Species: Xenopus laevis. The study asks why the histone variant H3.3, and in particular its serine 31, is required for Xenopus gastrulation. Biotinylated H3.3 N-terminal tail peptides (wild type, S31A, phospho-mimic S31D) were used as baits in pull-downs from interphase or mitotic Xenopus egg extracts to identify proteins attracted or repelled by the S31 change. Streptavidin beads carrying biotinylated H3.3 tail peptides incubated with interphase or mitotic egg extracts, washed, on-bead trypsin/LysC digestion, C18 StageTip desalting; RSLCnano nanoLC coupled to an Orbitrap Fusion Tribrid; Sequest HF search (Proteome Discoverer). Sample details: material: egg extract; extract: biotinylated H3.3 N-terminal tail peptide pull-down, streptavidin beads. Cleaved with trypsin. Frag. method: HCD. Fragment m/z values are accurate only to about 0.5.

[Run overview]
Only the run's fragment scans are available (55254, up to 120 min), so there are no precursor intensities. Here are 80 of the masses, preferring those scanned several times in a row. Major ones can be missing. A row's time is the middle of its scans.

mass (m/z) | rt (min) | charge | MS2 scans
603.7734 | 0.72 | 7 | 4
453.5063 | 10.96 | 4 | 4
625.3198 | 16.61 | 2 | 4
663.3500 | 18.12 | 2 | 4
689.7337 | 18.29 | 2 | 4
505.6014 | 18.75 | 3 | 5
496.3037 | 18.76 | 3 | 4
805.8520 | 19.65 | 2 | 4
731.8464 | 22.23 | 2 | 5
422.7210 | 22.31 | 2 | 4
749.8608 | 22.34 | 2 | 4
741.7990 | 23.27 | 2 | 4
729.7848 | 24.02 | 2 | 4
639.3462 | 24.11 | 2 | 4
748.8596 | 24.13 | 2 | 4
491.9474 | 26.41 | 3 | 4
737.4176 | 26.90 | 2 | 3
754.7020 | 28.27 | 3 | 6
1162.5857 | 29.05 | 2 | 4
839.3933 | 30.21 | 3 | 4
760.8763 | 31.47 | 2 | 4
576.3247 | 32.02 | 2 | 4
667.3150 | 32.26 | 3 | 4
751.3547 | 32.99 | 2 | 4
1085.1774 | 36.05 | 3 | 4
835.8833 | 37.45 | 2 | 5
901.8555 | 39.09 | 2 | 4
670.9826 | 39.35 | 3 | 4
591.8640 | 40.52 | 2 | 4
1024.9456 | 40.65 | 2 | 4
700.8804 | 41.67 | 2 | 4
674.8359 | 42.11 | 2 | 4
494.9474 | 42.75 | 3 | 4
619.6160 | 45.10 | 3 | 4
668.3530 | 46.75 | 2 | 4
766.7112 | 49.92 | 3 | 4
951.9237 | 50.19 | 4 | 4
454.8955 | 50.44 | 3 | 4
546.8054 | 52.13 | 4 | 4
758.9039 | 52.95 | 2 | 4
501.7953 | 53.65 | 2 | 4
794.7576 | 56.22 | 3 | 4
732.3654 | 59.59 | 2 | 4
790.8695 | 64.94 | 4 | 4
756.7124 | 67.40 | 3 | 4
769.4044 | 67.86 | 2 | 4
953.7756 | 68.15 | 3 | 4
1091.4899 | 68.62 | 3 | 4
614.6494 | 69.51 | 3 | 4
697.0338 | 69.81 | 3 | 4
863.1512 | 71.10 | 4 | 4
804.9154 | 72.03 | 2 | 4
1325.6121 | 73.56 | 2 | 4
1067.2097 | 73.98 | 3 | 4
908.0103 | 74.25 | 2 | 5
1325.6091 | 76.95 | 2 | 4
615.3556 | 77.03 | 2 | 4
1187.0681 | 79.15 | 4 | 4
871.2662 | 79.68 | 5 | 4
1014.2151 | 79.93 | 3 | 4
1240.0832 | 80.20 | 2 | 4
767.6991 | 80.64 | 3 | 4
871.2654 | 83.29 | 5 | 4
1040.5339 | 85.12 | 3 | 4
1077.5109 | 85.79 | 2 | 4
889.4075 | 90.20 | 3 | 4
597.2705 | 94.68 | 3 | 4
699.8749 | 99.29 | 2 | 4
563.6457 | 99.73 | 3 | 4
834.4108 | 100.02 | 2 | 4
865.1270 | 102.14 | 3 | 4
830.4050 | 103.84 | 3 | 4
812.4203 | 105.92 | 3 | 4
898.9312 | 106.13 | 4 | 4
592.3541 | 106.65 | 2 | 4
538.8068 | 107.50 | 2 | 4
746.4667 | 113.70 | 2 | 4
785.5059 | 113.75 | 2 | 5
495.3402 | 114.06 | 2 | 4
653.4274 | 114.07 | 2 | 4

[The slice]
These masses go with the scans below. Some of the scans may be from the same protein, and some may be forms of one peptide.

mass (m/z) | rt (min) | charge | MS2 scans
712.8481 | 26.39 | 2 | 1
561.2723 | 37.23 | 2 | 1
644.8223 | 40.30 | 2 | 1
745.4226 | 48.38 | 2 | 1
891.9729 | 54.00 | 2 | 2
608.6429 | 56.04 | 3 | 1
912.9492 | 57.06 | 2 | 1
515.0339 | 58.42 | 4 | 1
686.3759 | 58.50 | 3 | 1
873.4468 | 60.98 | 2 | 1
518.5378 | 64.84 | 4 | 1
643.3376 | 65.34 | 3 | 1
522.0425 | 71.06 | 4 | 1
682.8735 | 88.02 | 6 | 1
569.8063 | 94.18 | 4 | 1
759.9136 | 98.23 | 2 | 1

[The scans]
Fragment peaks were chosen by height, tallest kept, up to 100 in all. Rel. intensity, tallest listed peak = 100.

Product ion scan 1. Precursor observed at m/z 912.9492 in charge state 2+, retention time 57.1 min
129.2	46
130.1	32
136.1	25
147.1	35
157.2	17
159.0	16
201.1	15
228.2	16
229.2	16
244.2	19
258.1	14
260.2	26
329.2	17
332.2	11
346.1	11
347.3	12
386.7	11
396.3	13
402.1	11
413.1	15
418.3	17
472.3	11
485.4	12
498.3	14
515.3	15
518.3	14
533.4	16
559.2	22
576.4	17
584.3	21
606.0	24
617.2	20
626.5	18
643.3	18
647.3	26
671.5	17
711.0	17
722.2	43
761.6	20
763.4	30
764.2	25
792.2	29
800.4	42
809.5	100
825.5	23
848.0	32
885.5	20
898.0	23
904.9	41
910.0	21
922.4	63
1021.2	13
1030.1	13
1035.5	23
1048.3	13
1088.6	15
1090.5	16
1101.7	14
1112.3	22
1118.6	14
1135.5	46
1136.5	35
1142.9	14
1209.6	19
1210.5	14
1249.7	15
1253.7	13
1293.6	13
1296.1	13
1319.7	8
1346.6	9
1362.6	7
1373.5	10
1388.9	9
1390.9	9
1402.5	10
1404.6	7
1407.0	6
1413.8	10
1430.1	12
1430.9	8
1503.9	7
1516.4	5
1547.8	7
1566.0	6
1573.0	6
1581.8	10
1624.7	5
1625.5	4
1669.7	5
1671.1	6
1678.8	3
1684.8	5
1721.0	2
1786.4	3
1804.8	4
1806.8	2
Interpretation: AINNYNPKDFDWSLK
Conf.: almost certain, 99%
From: YTH domain-containing family protein (ythdf3.L, A0A8J1L057)
Peaks accounted for:
147.1 y1+ +K
260.2 y2+ +L
347.3 y3+ +S
533.4 y4+ +W
1135.5 y9+
1249.7 y10+ +N
413.1 b4+
576.4 b5+ +Y
1678.8 b14+
129.2 y1-H2O+
329.2 y3-H2O+
515.3 y4-H2O+
1118.6 y9-NH3+
396.3 b4-NH3+
559.2 b5-NH3+
1547.8 b13-H2O+
157.2 a2+
904.9 prec-NH3++
136.1 imm Y
159.0 imm W
1136.5 y9+ iso1

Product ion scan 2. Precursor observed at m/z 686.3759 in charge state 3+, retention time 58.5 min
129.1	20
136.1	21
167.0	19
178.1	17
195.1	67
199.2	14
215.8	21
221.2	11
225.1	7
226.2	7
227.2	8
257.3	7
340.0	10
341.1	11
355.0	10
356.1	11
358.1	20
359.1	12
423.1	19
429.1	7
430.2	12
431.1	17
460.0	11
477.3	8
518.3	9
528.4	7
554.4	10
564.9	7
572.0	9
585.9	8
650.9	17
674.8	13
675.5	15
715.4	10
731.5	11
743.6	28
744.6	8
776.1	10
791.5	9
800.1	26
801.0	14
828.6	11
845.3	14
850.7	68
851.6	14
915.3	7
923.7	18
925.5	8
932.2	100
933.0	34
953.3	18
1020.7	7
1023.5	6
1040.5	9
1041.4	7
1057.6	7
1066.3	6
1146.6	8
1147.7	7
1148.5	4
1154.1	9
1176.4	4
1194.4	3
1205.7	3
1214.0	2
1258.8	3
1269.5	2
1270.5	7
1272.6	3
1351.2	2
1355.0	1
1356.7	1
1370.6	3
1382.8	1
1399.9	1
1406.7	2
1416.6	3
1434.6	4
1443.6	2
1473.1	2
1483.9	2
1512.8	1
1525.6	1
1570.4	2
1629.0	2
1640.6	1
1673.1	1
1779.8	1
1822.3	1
Interpretation: GHYTIGKEIVDSVLDRVR
Conf.: almost certain, 99%
From: a variant or close relative of Tubulin alpha chain (XELAEV_18017872mg, A0A974HTA2)
Peaks accounted for:
430.2 y3+ +RVR
215.8 y3++
715.4 y12++
743.6 y13++ +G
800.1 y14++ +I
850.7 y15++ +T
932.2 y16++ +Y
195.1 b2+ +GH
358.1 b3+ +Y
1512.8 b14+
257.3 y2-NH3+
1040.5 y9-H2O+
340.0 b3-H2O+
554.4 b5-H2O+
167.0 a2+
431.1 a4+
650.9 b12++ or y11++
136.1 imm Y
1041.4 y9-H2O+ iso1

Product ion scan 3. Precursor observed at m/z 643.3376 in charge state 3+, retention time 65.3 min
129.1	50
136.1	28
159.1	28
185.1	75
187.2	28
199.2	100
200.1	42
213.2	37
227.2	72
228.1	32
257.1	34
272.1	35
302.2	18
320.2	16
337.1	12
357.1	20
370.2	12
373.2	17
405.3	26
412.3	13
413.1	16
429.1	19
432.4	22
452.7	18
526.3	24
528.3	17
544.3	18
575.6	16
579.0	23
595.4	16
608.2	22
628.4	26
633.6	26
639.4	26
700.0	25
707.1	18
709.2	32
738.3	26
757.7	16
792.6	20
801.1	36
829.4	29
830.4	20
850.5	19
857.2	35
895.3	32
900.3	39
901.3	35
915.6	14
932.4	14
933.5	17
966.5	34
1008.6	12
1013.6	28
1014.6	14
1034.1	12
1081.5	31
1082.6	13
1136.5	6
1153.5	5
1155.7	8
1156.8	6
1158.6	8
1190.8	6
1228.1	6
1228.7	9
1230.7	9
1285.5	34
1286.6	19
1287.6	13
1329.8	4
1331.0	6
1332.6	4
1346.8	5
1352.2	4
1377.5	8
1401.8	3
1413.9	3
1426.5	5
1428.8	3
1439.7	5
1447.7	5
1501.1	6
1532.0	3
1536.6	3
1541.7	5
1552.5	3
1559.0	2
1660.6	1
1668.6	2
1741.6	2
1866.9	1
Interpretation: LLVSDLGFDSAVNYKER at M+2
Conf.: almost certain, 99%
From: Prostaglandin reductase 2 (ptgr2.S, Q5HZQ6)
Peaks accounted for:
432.4 y3+ +KER
595.4 y4+ +Y
709.2 y5+ +N
966.5 y8+ +SAV
1081.5 y9+ +D
1228.7 y10+ +F
1285.5 y11+ +G
700.0 y12++ +L
757.7 y13++ +D
801.1 y14++ +S
850.5 y15++ +V
227.2 b2+ +LL
413.1 b4+ +VS
528.3 b5+ +D
199.2 a2+
136.1 imm Y
1082.6 y9+ iso1
1286.6 y11+ iso1

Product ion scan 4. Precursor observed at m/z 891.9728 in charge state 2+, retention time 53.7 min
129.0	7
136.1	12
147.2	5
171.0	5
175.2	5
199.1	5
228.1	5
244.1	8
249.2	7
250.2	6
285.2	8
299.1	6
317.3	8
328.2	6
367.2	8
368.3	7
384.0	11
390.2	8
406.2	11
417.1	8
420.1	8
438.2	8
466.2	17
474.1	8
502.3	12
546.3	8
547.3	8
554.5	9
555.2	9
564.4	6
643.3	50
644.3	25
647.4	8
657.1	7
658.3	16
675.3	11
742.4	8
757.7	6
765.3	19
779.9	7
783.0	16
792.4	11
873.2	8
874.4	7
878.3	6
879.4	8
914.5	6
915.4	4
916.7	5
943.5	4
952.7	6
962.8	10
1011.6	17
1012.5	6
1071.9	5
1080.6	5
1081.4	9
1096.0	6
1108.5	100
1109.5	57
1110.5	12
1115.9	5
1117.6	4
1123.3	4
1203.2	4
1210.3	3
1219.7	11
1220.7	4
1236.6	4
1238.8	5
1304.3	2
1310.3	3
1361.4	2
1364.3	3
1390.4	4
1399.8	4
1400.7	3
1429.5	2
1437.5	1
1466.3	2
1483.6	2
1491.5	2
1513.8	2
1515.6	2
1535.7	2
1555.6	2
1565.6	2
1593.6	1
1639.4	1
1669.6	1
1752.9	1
Interpretation: VGINYQPPTAVPGGDVAK
Conf.: almost certain, 99%
From: Tubulin alpha chain (XELAEV_18017872mg, A0A974HTA2)
Peaks accounted for:
147.2 y1+ +K
317.3 y3+ +VA
546.3 y6+ +GGD
643.3 y7+ +P
742.4 y8+ +V
914.5 y10+ +TA
1011.6 y11+ +P
1108.5 y12+ +P
555.2 y12++
1236.6 y13+ +Q
1399.8 y14+ +Y
1513.8 y15+ +N
384.0 b4+
547.3 b5+ +Y
675.3 b6+ +Q
1565.6 b16+
299.1 y3-H2O+
367.2 b4-NH3+
657.1 b6-H2O+
658.3 b6-NH3+
647.4 a6+
1219.7 b12-H2O+ or y13-NH3+
136.1 imm Y
644.3 y7+ iso1
915.4 y10+ iso1
1012.5 y11+ iso1
1109.5 y12+ iso1
1400.7 y14+ iso1

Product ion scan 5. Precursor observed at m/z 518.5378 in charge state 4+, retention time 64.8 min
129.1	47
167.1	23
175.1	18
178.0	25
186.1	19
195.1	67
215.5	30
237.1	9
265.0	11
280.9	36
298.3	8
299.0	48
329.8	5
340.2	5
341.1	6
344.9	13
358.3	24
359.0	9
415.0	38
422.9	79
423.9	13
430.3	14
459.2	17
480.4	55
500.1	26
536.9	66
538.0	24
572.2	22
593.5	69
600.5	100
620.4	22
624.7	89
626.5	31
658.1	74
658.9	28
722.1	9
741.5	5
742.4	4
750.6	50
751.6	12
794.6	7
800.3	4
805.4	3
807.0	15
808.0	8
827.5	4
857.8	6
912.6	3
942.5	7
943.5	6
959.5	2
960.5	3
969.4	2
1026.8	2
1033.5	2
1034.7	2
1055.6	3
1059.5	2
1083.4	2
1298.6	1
Interpretation: GHYTIGKELIDSVLDRVR
Conf.: almost certain, 99%
From: Tubulin alpha chain (XELAEV_18017872mg, A0A974HTA2)
Peaks accounted for:
175.1 y1+ +R
430.3 y3+ +RV
215.5 y3++
329.8 y5++ +LD
422.9 y7++ +SV
959.5 y8+ +D
480.4 y8++
536.9 y9++ +I
593.5 y10++ +L
722.1 y12++ +KE
750.6 y13++ +G
807.0 y14++ +I
857.8 y15++ +T
626.5 y16+++ +Y
195.1 b2+ +GH
459.2 b4+ +YT
572.2 b5+ +I
500.1 b9++
827.5 y7-NH3+
942.5 y8-NH3+
1055.6 y9-NH3+
741.5 y13-H2O++
340.2 b3-H2O+
167.1 a2+
358.3 b3+ or y9+++
658.1 y11++ or b12++

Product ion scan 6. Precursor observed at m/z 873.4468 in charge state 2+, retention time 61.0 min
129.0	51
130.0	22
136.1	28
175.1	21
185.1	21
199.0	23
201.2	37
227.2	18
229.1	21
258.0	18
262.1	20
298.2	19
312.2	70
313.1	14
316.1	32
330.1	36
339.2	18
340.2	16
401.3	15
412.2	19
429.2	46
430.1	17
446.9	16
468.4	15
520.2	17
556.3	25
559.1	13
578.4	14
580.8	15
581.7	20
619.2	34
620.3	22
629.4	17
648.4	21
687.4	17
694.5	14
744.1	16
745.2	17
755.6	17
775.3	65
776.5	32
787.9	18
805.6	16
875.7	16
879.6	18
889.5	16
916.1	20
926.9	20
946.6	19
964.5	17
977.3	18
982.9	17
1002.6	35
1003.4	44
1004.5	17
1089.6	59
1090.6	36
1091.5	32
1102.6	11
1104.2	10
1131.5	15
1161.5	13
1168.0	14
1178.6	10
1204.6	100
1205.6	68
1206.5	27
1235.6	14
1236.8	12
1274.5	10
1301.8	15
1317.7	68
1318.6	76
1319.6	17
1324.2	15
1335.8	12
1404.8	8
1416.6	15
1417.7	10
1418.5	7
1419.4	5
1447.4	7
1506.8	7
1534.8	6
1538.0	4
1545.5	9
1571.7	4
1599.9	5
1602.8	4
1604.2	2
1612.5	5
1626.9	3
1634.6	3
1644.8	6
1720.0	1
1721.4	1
Interpretation: ISEVLDSGGIGVVEESR
Conf.: almost certain, 99%
From: Prostaglandin reductase 2 (ptgr2.S, Q5HZQ6)
Peaks accounted for:
175.1 y1+ +R
262.1 y2+ +S
520.2 y4+ +EE
619.2 y5+ +V
775.3 y7+ +GV
1002.6 y10+ +GGI
1089.6 y11+ +S
1204.6 y12+ +D
1317.7 y13+ +L
1416.6 y14+ +V
201.2 b2+ +IS
330.1 b3+ +E
429.2 b4+ +V
1571.7 b16+
312.2 b3-H2O+
401.3 a4+
629.4 a6+
430.1 b4+ iso1
776.5 y7+ iso1
1090.6 y11+ iso1
1205.6 y12+ iso1
1417.7 y14+ iso1

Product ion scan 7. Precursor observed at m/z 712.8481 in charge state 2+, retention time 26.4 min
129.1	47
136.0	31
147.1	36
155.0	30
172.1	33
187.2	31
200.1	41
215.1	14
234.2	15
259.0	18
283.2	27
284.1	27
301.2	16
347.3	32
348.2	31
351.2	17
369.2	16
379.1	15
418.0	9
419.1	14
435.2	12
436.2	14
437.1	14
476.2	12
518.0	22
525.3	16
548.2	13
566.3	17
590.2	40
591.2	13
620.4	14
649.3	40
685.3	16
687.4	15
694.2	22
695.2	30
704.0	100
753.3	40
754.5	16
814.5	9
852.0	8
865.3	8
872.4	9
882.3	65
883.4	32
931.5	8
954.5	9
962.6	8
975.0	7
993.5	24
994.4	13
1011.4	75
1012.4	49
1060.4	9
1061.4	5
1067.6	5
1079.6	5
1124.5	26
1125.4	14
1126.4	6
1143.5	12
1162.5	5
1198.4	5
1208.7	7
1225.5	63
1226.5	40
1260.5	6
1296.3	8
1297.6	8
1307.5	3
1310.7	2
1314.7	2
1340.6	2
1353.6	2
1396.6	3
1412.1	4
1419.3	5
Interpretation: QATLEEYNETVK
Conf.: almost certain, 99%
From: Alpha-aminoadipic semialdehyde dehydrogenase (XELAEV_18007955mg, A0A974E241)
Peaks accounted for:
147.1 y1+ +K
347.3 y3+ +TV
476.2 y4+ +E
590.2 y5+ +N
753.3 y6+ +Y
882.3 y7+ +E
1011.4 y8+ +E
1124.5 y9+ +L
1225.5 y10+ +T
649.3 y11++ +A
200.1 b2+ +QA
301.2 b3+ +T
129.1 y1-H2O+
865.3 y7-NH3+
993.5 y8-H2O+
283.2 b3-H2O+
284.1 b3-NH3+
525.3 b5-H2O+
1060.4 b9-H2O+
1162.5 b10-NH3+
1260.5 b11-H2O+
172.1 a2+
704.0 prec-H2O++
136.0 imm Y
591.2 y5+ iso1
754.5 y6+ iso1
883.4 y7+ iso1
1012.4 y8+ iso1
1125.4 y9+ iso1
1226.5 y10+ iso1

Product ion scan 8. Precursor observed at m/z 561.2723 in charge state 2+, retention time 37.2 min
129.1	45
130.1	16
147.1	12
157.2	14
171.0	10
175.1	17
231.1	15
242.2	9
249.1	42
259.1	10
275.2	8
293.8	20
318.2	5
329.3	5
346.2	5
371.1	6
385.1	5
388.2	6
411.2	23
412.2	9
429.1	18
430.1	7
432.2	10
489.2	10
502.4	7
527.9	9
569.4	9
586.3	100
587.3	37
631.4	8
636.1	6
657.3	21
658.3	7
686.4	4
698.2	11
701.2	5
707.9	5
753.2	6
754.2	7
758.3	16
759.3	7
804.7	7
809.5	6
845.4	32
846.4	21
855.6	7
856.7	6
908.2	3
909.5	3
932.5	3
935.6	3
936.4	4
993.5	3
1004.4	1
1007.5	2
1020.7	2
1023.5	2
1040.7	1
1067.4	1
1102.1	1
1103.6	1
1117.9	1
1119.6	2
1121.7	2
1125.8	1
Interpretation: EFSTAPGAWR
Conf.: almost certain, 99%
From: UBA domain-containing protein (XELAEV_18042931mg, A0A974H6G5)
Peaks accounted for:
175.1 y1+ +R
432.2 y3+ +AW
489.2 y4+ +G
586.3 y5+ +P
293.8 y5++
657.3 y6+ +A
329.3 y6++
758.3 y7+ +T
845.4 y8+ +S
259.1 b2-H2O+
346.2 b3-H2O+
249.1 a2+
587.3 y5+ iso1
658.3 y6+ iso1
759.3 y7+ iso1
846.4 y8+ iso1

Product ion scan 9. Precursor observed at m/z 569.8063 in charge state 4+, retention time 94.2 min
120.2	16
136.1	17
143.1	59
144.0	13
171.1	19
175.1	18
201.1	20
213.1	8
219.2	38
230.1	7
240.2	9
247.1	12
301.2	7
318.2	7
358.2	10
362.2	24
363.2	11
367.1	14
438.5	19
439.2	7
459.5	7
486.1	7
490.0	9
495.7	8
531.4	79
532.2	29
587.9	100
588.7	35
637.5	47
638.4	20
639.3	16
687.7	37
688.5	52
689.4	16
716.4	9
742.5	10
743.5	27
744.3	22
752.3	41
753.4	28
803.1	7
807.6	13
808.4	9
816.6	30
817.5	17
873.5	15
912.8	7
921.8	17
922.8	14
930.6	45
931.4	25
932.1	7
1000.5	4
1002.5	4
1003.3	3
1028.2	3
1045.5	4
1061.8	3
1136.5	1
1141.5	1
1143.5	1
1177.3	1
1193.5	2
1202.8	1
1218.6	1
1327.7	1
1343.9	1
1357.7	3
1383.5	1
Interpretation: AVFVDLEQTVIGEIRNGPYR
Conf.: almost certain, 99%
From: Tubulin alpha chain (XELAEV_18017872mg, A0A974HTA2)
Peaks accounted for:
175.1 y1+ +R
438.5 y7++
531.4 y9++ +GE
587.9 y10++ +I
637.5 y11++ +V
687.7 y12++ +T
752.3 y13++ +Q
816.6 y14++ +E
930.6 y16++ +DL
171.1 b2+ +AV
318.2 b3+ +F
1357.7 y12-NH3+
807.6 y14-H2O++
143.1 a2+
921.8 b17++ or y16-H2O++
120.2 imm F
136.1 imm Y

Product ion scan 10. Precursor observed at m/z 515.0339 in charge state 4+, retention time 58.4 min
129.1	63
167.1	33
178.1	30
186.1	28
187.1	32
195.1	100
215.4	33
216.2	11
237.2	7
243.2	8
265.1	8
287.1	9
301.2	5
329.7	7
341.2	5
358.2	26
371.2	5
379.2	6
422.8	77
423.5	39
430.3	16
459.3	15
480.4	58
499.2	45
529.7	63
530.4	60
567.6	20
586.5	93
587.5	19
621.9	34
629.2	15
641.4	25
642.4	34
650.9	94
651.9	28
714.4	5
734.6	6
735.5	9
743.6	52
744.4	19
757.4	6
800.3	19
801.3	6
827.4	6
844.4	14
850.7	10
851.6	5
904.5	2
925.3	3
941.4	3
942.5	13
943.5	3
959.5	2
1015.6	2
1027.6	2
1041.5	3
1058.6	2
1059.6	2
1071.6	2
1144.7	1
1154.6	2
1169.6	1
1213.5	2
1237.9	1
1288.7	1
Same neutral mass as scan 2, at another charge and at about the same time. Recurring here: that scan's b2+, b3+, y3+, y13++, y14++ and y15++.
Interpretation: GHYTIGKEIVDSVLDRVR
Conf.: almost certain, 99%
From: a variant or close relative of Tubulin alpha chain (XELAEV_18017872mg, A0A974HTA2)
Peaks accounted for:
430.3 y3+ +RVR
329.7 y5++ +LD
844.4 y7+ +SV
422.8 y7++
959.5 y8+ +D
480.4 y8++
1058.6 y9+ +V
529.7 y9++
586.5 y10++ +I
743.6 y13++ +GKE
800.3 y14++ +I
850.7 y15++ +T
567.6 y15+++
621.9 y16+++ +Y
195.1 b2+ +GH
358.2 b3+ +Y
459.3 b4+ +T
287.1 b5++ +I
629.2 b6+ +G
1213.5 b11+
641.4 y5-NH3+
827.4 y7-NH3+
941.4 y8-H2O+
1041.5 y9-NH3+
734.6 y13-H2O++
167.1 a2+
650.9 y11++ or b12++

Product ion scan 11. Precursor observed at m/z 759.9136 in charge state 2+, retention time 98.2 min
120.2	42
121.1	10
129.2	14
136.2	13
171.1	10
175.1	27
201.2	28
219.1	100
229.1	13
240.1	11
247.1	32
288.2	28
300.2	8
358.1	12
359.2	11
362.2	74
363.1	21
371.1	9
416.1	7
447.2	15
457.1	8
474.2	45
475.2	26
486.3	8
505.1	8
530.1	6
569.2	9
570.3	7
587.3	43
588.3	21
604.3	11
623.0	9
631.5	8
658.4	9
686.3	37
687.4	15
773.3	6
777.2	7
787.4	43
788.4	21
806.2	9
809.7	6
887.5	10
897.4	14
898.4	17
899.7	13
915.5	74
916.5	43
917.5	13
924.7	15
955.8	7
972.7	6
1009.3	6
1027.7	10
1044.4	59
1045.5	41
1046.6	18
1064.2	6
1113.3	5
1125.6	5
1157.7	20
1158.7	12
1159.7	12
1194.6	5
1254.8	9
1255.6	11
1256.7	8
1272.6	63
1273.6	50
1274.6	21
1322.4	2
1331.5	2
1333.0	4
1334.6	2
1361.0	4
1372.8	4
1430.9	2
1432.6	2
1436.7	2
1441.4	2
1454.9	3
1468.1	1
Interpretation: FVDLEQTVIGEIR
Conf.: almost certain, 99%
From: Tubulin alpha chain (XELAEV_18017872mg, A0A974HTA2)
Peaks accounted for:
175.1 y1+ +R
288.2 y2+ +I
474.2 y4+ +GE
587.3 y5+ +I
686.3 y6+ +V
787.4 y7+ +T
915.5 y8+ +Q
1044.4 y9+ +E
1157.7 y10+ +L
1272.6 y11+ +D
247.1 b2+ +FV
362.2 b3+ +D
604.3 b5+ +LE
898.4 y8-NH3+
1255.6 y11-NH3+
229.1 b2-H2O+
219.1 a2+
447.2 a4+
457.1 b4-H2O+ or y4-NH3+
363.1 b3+ iso1
588.3 y5+ iso1
687.4 y6+ iso1
788.4 y7+ iso1
916.5 y8+ iso1
1158.7 y10+ iso1
1256.7 y11-NH3+ iso1
1273.6 y11+ iso1

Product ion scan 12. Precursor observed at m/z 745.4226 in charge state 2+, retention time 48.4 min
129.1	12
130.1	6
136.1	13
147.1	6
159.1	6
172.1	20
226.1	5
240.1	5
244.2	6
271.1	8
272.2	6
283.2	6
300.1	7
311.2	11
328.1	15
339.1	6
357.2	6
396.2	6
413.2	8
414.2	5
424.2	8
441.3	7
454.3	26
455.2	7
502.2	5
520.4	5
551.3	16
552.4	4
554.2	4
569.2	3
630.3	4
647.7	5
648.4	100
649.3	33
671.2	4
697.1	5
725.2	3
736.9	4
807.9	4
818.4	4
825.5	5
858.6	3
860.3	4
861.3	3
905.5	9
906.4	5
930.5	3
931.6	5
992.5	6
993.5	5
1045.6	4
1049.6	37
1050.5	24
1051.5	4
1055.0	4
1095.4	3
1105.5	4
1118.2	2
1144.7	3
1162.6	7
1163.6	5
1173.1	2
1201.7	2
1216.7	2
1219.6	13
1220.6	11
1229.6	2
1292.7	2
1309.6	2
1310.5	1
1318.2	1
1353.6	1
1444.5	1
Interpretation: GNVGIGSSAVPPPPIK
Conf.: almost certain, 98%
From: YTH domain-containing family protein (ythdf3.L, A0A8J1L057)
Peaks accounted for:
147.1 y1+ +K
357.2 y3+ +PI
454.3 y4+ +P
551.3 y5+ +P
648.4 y6+ +P
818.4 y8+ +AV
905.5 y9+ +S
992.5 y10+ +S
1049.6 y11+ +G
1162.6 y12+ +I
1219.6 y13+ +G
172.1 b2+ +GN
271.1 b3+ +V
328.1 b4+ +G
441.3 b5+ +I
129.1 y1-H2O+
339.1 y3-H2O+
630.3 y6-H2O+
1144.7 y12-H2O+
1201.7 y13-H2O+
311.2 b4-NH3+
424.2 b5-NH3+
825.5 b10-NH3+
300.1 a4+
413.2 a5+
455.2 y4+ iso1
552.4 y5+ iso1
649.3 y6+ iso1
906.4 y9+ iso1
993.5 y10+ iso1
1050.5 y11+ iso1
1163.6 y12+ iso1
1220.6 y13+ iso1

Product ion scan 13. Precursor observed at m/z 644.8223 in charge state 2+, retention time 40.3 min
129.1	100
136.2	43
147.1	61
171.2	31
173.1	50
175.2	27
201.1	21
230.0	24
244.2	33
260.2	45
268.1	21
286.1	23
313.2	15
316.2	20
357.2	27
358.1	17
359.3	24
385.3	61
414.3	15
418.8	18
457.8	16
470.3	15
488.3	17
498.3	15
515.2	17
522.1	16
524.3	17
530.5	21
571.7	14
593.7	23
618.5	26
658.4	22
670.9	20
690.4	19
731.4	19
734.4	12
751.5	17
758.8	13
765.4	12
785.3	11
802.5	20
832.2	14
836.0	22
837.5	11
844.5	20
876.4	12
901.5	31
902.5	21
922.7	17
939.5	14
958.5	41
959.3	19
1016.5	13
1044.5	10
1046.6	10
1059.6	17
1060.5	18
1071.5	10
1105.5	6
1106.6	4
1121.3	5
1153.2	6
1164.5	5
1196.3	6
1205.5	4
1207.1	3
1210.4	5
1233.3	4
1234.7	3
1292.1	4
Interpretation: DNTGGGEGIEVLK
Conf.: almost certain, 99%
From: Phosphatidylinositol transfer protein, beta L homeolog (pitpnbl.L, Q7T0Q4)
Peaks accounted for:
147.1 y1+ +K
260.2 y2+ +L
359.3 y3+ +V
488.3 y4+ +E
658.4 y6+ +GI
844.5 y8+ +GE
901.5 y9+ +G
958.5 y10+ +G
1059.6 y11+ +T
530.5 y11++
230.0 b2+ +DN
129.1 y1-H2O+
470.3 y4-H2O+
385.3 y7-H2O++
902.5 y9+ iso1
959.3 y10+ iso1

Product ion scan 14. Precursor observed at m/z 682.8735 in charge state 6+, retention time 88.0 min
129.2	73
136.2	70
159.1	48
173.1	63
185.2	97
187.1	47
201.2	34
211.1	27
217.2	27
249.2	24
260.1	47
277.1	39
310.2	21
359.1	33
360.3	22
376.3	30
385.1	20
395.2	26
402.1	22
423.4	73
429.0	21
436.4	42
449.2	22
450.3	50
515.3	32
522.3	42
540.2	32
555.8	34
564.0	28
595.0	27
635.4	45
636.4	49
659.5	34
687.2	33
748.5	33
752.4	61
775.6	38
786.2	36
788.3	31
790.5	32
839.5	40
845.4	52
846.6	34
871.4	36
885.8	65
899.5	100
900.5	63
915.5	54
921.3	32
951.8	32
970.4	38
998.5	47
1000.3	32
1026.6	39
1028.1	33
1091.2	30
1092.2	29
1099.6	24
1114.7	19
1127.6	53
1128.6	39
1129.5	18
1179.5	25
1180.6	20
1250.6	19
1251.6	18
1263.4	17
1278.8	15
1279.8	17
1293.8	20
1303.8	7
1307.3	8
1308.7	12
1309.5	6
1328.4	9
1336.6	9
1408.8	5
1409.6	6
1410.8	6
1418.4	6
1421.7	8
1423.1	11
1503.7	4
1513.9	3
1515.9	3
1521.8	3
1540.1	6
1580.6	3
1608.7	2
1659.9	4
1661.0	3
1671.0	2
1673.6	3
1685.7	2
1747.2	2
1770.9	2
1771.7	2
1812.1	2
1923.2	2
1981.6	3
Interpretation: VIDRPGNFVEPTIMTGLAHDSAIVHKETFAPILYVIK
Conf.: highly likely, 90%
From: Alpha-aminoadipic semialdehyde dehydrogenase (XELAEV_18007955mg, A0A974E241)
Peaks accounted for:
260.1 y2+ +IK
359.1 y3+ +V
522.3 y4+ +Y
635.4 y5+ +L
748.5 y6+ +I
845.4 y7+ +P
423.4 y7++
1293.8 y11+
1091.2 y19++
752.4 b7+
899.5 b8+ +F
450.3 b8++
998.5 b9+ +V
1127.6 b10+ +E
1336.6 b25++
310.2 b3-H2O+
1308.7 b12-NH3+
185.2 a2+
1099.6 a10+
1421.7 y12+ or b13-NH3+
136.2 imm Y
846.6 y7+ iso1
900.5 b8+ iso1
1128.6 b10+ iso1

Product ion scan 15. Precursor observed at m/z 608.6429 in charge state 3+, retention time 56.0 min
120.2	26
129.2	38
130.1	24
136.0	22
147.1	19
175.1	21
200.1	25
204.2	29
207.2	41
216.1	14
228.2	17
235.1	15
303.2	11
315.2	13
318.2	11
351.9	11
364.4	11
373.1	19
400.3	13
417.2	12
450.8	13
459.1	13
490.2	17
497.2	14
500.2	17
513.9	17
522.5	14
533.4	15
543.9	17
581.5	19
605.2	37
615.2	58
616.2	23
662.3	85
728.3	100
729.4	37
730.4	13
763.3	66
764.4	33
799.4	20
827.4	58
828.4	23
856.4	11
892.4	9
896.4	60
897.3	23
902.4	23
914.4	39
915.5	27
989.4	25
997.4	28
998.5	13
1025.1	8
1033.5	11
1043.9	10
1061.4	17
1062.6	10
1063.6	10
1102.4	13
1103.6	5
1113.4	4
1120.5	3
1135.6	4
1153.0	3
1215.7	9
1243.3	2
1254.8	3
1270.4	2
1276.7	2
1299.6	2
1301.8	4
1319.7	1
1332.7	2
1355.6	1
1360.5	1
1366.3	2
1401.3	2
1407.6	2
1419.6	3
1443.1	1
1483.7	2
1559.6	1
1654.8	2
Interpretation: DERVDLVSFTGSTNVGK
Conf.: almost certain, 99%
From: Alpha-aminoadipic semialdehyde dehydrogenase (XELAEV_18007955mg, A0A974E241)
Peaks accounted for:
147.1 y1+ +K
204.2 y2+ +G
417.2 y4+ +NV
662.3 y7+ +GST
763.3 y8+ +T
997.4 y10+ +SF
500.2 b4+
615.2 b5+ +D
728.3 b6+ +L
827.4 b7+ +V
914.4 b8+ +S
1061.4 b9+ +F
1407.6 b13+
892.4 y9-H2O+
490.2 y10-H2O++
896.4 b8-H2O+
522.5 b9-H2O++
799.4 a7+
303.2 y3+ or y6++
373.1 a3+ or y8-H2O++
605.2 y6+ or y12++
120.2 imm F
616.2 b5+ iso1
729.4 b6+ iso1
764.4 y8+ iso1
828.4 b7+ iso1
897.3 b8-H2O+ iso1
915.5 b8+ iso1
998.5 y10+ iso1
1062.6 b9+ iso1

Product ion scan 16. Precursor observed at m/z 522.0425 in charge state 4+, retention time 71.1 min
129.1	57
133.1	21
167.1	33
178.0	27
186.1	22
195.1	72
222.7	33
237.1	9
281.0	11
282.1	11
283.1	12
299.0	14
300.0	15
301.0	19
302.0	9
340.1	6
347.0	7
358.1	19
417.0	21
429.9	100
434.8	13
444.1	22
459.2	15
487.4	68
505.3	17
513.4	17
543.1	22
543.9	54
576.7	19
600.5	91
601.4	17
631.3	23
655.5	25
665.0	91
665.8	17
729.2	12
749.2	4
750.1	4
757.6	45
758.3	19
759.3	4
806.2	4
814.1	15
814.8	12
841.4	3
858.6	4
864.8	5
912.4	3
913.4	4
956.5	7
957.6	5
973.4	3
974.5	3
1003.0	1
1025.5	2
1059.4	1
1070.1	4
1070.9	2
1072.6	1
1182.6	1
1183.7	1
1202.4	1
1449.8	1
Interpretation: GHYTIGKELIDSVLDRIR
Conf.: almost certain, 99%
From: a variant or close relative of Tubulin alpha chain (XELAEV_18017872mg, A0A974HTA2)
Peaks accounted for:
222.7 y3++ +RIR
858.6 y7+
429.9 y7++
973.4 y8+ +D
487.4 y8++
543.9 y9++ +I
600.5 y10++ +L
665.0 y11++ +E
729.2 y12++ +K
757.6 y13++ +G
505.3 y13+++
814.1 y14++ +I
543.1 y14+++
864.8 y15++ +T
576.7 y15+++
631.3 y16+++ +Y
195.1 b2+ +GH
358.1 b3+ +Y
459.2 b4+ +T
655.5 y5-NH3+
841.4 y7-NH3+
340.1 b3-H2O+
167.1 a2+
444.1 y3+ or b8++

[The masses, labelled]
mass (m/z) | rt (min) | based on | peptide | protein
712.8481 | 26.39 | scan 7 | QATLEEYNETVK | Alpha-aminoadipic semialdehyde dehydrogenase (A0A974E241)
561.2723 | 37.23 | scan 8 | EFSTAPGAWR | UBA domain-containing protein (A0A974H6G5)
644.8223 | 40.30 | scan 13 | DNTGGGEGIEVLK | pitpnbl.L
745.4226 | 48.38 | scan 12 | GNVGIGSSAVPPPPIK | ythdf3.L
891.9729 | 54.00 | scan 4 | VGINYQPPTAVPGGDVAK | Tubulin alpha chain (A0A974HTA2)
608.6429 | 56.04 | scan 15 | DERVDLVSFTGSTNVGK | Alpha-aminoadipic semialdehyde dehydrogenase (A0A974E241)
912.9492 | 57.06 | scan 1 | AINNYNPKDFDWSLK | ythdf3.L
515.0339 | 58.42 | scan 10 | GHYTIGKEIVDSVLDRVR | a variant or close relative of Tubulin alpha chain (A0A974HTA2)
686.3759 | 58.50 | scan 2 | GHYTIGKEIVDSVLDRVR | a variant or close relative of Tubulin alpha chain (A0A974HTA2)
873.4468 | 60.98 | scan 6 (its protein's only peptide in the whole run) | ISEVLDSGGIGVVEESR | ptgr2.S (rests on one peptide)
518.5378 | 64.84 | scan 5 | GHYTIGKELIDSVLDRVR | Tubulin alpha chain (A0A974HTA2)
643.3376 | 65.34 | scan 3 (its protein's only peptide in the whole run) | LLVSDLGFDSAVNYKER at M+2 | ptgr2.S (rests on one peptide)
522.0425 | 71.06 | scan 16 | GHYTIGKELIDSVLDRIR | a variant or close relative of Tubulin alpha chain (A0A974HTA2)
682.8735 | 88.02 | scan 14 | VIDRPGNFVEPTIMTGLAHDSAIVHKETFAPILYVIK | Alpha-aminoadipic semialdehyde dehydrogenase (A0A974E241)
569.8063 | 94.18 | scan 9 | AVFVDLEQTVIGEIRNGPYR | Tubulin alpha chain (A0A974HTA2)
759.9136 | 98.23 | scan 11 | FVDLEQTVIGEIR | Tubulin alpha chain (A0A974HTA2)

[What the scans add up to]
- Scans 1 and 12: 2 peptides of YTH domain-containing family protein (ythdf3.L, A0A8J1L057). These scans cover residues 259-274 and 392-406 of its 577 residues.
- Scans 2, 4, 5, 9, 10, 11 and 16: 6 peptides of Tubulin alpha chain (XELAEV_18017872mg, A0A974HTA2) or of its close relatives.
- Scans 3 and 6: 2 peptides of Prostaglandin reductase 2 (ptgr2.S, Q5HZQ6). These scans cover residues 70-86 and 195-211 of its 347 residues.
- Scans 7, 14 and 15: 3 peptides of Alpha-aminoadipic semialdehyde dehydrogenase (XELAEV_18007955mg, A0A974E241). These scans cover residues 83-94, 265-281 and 402-438 of its 540 residues.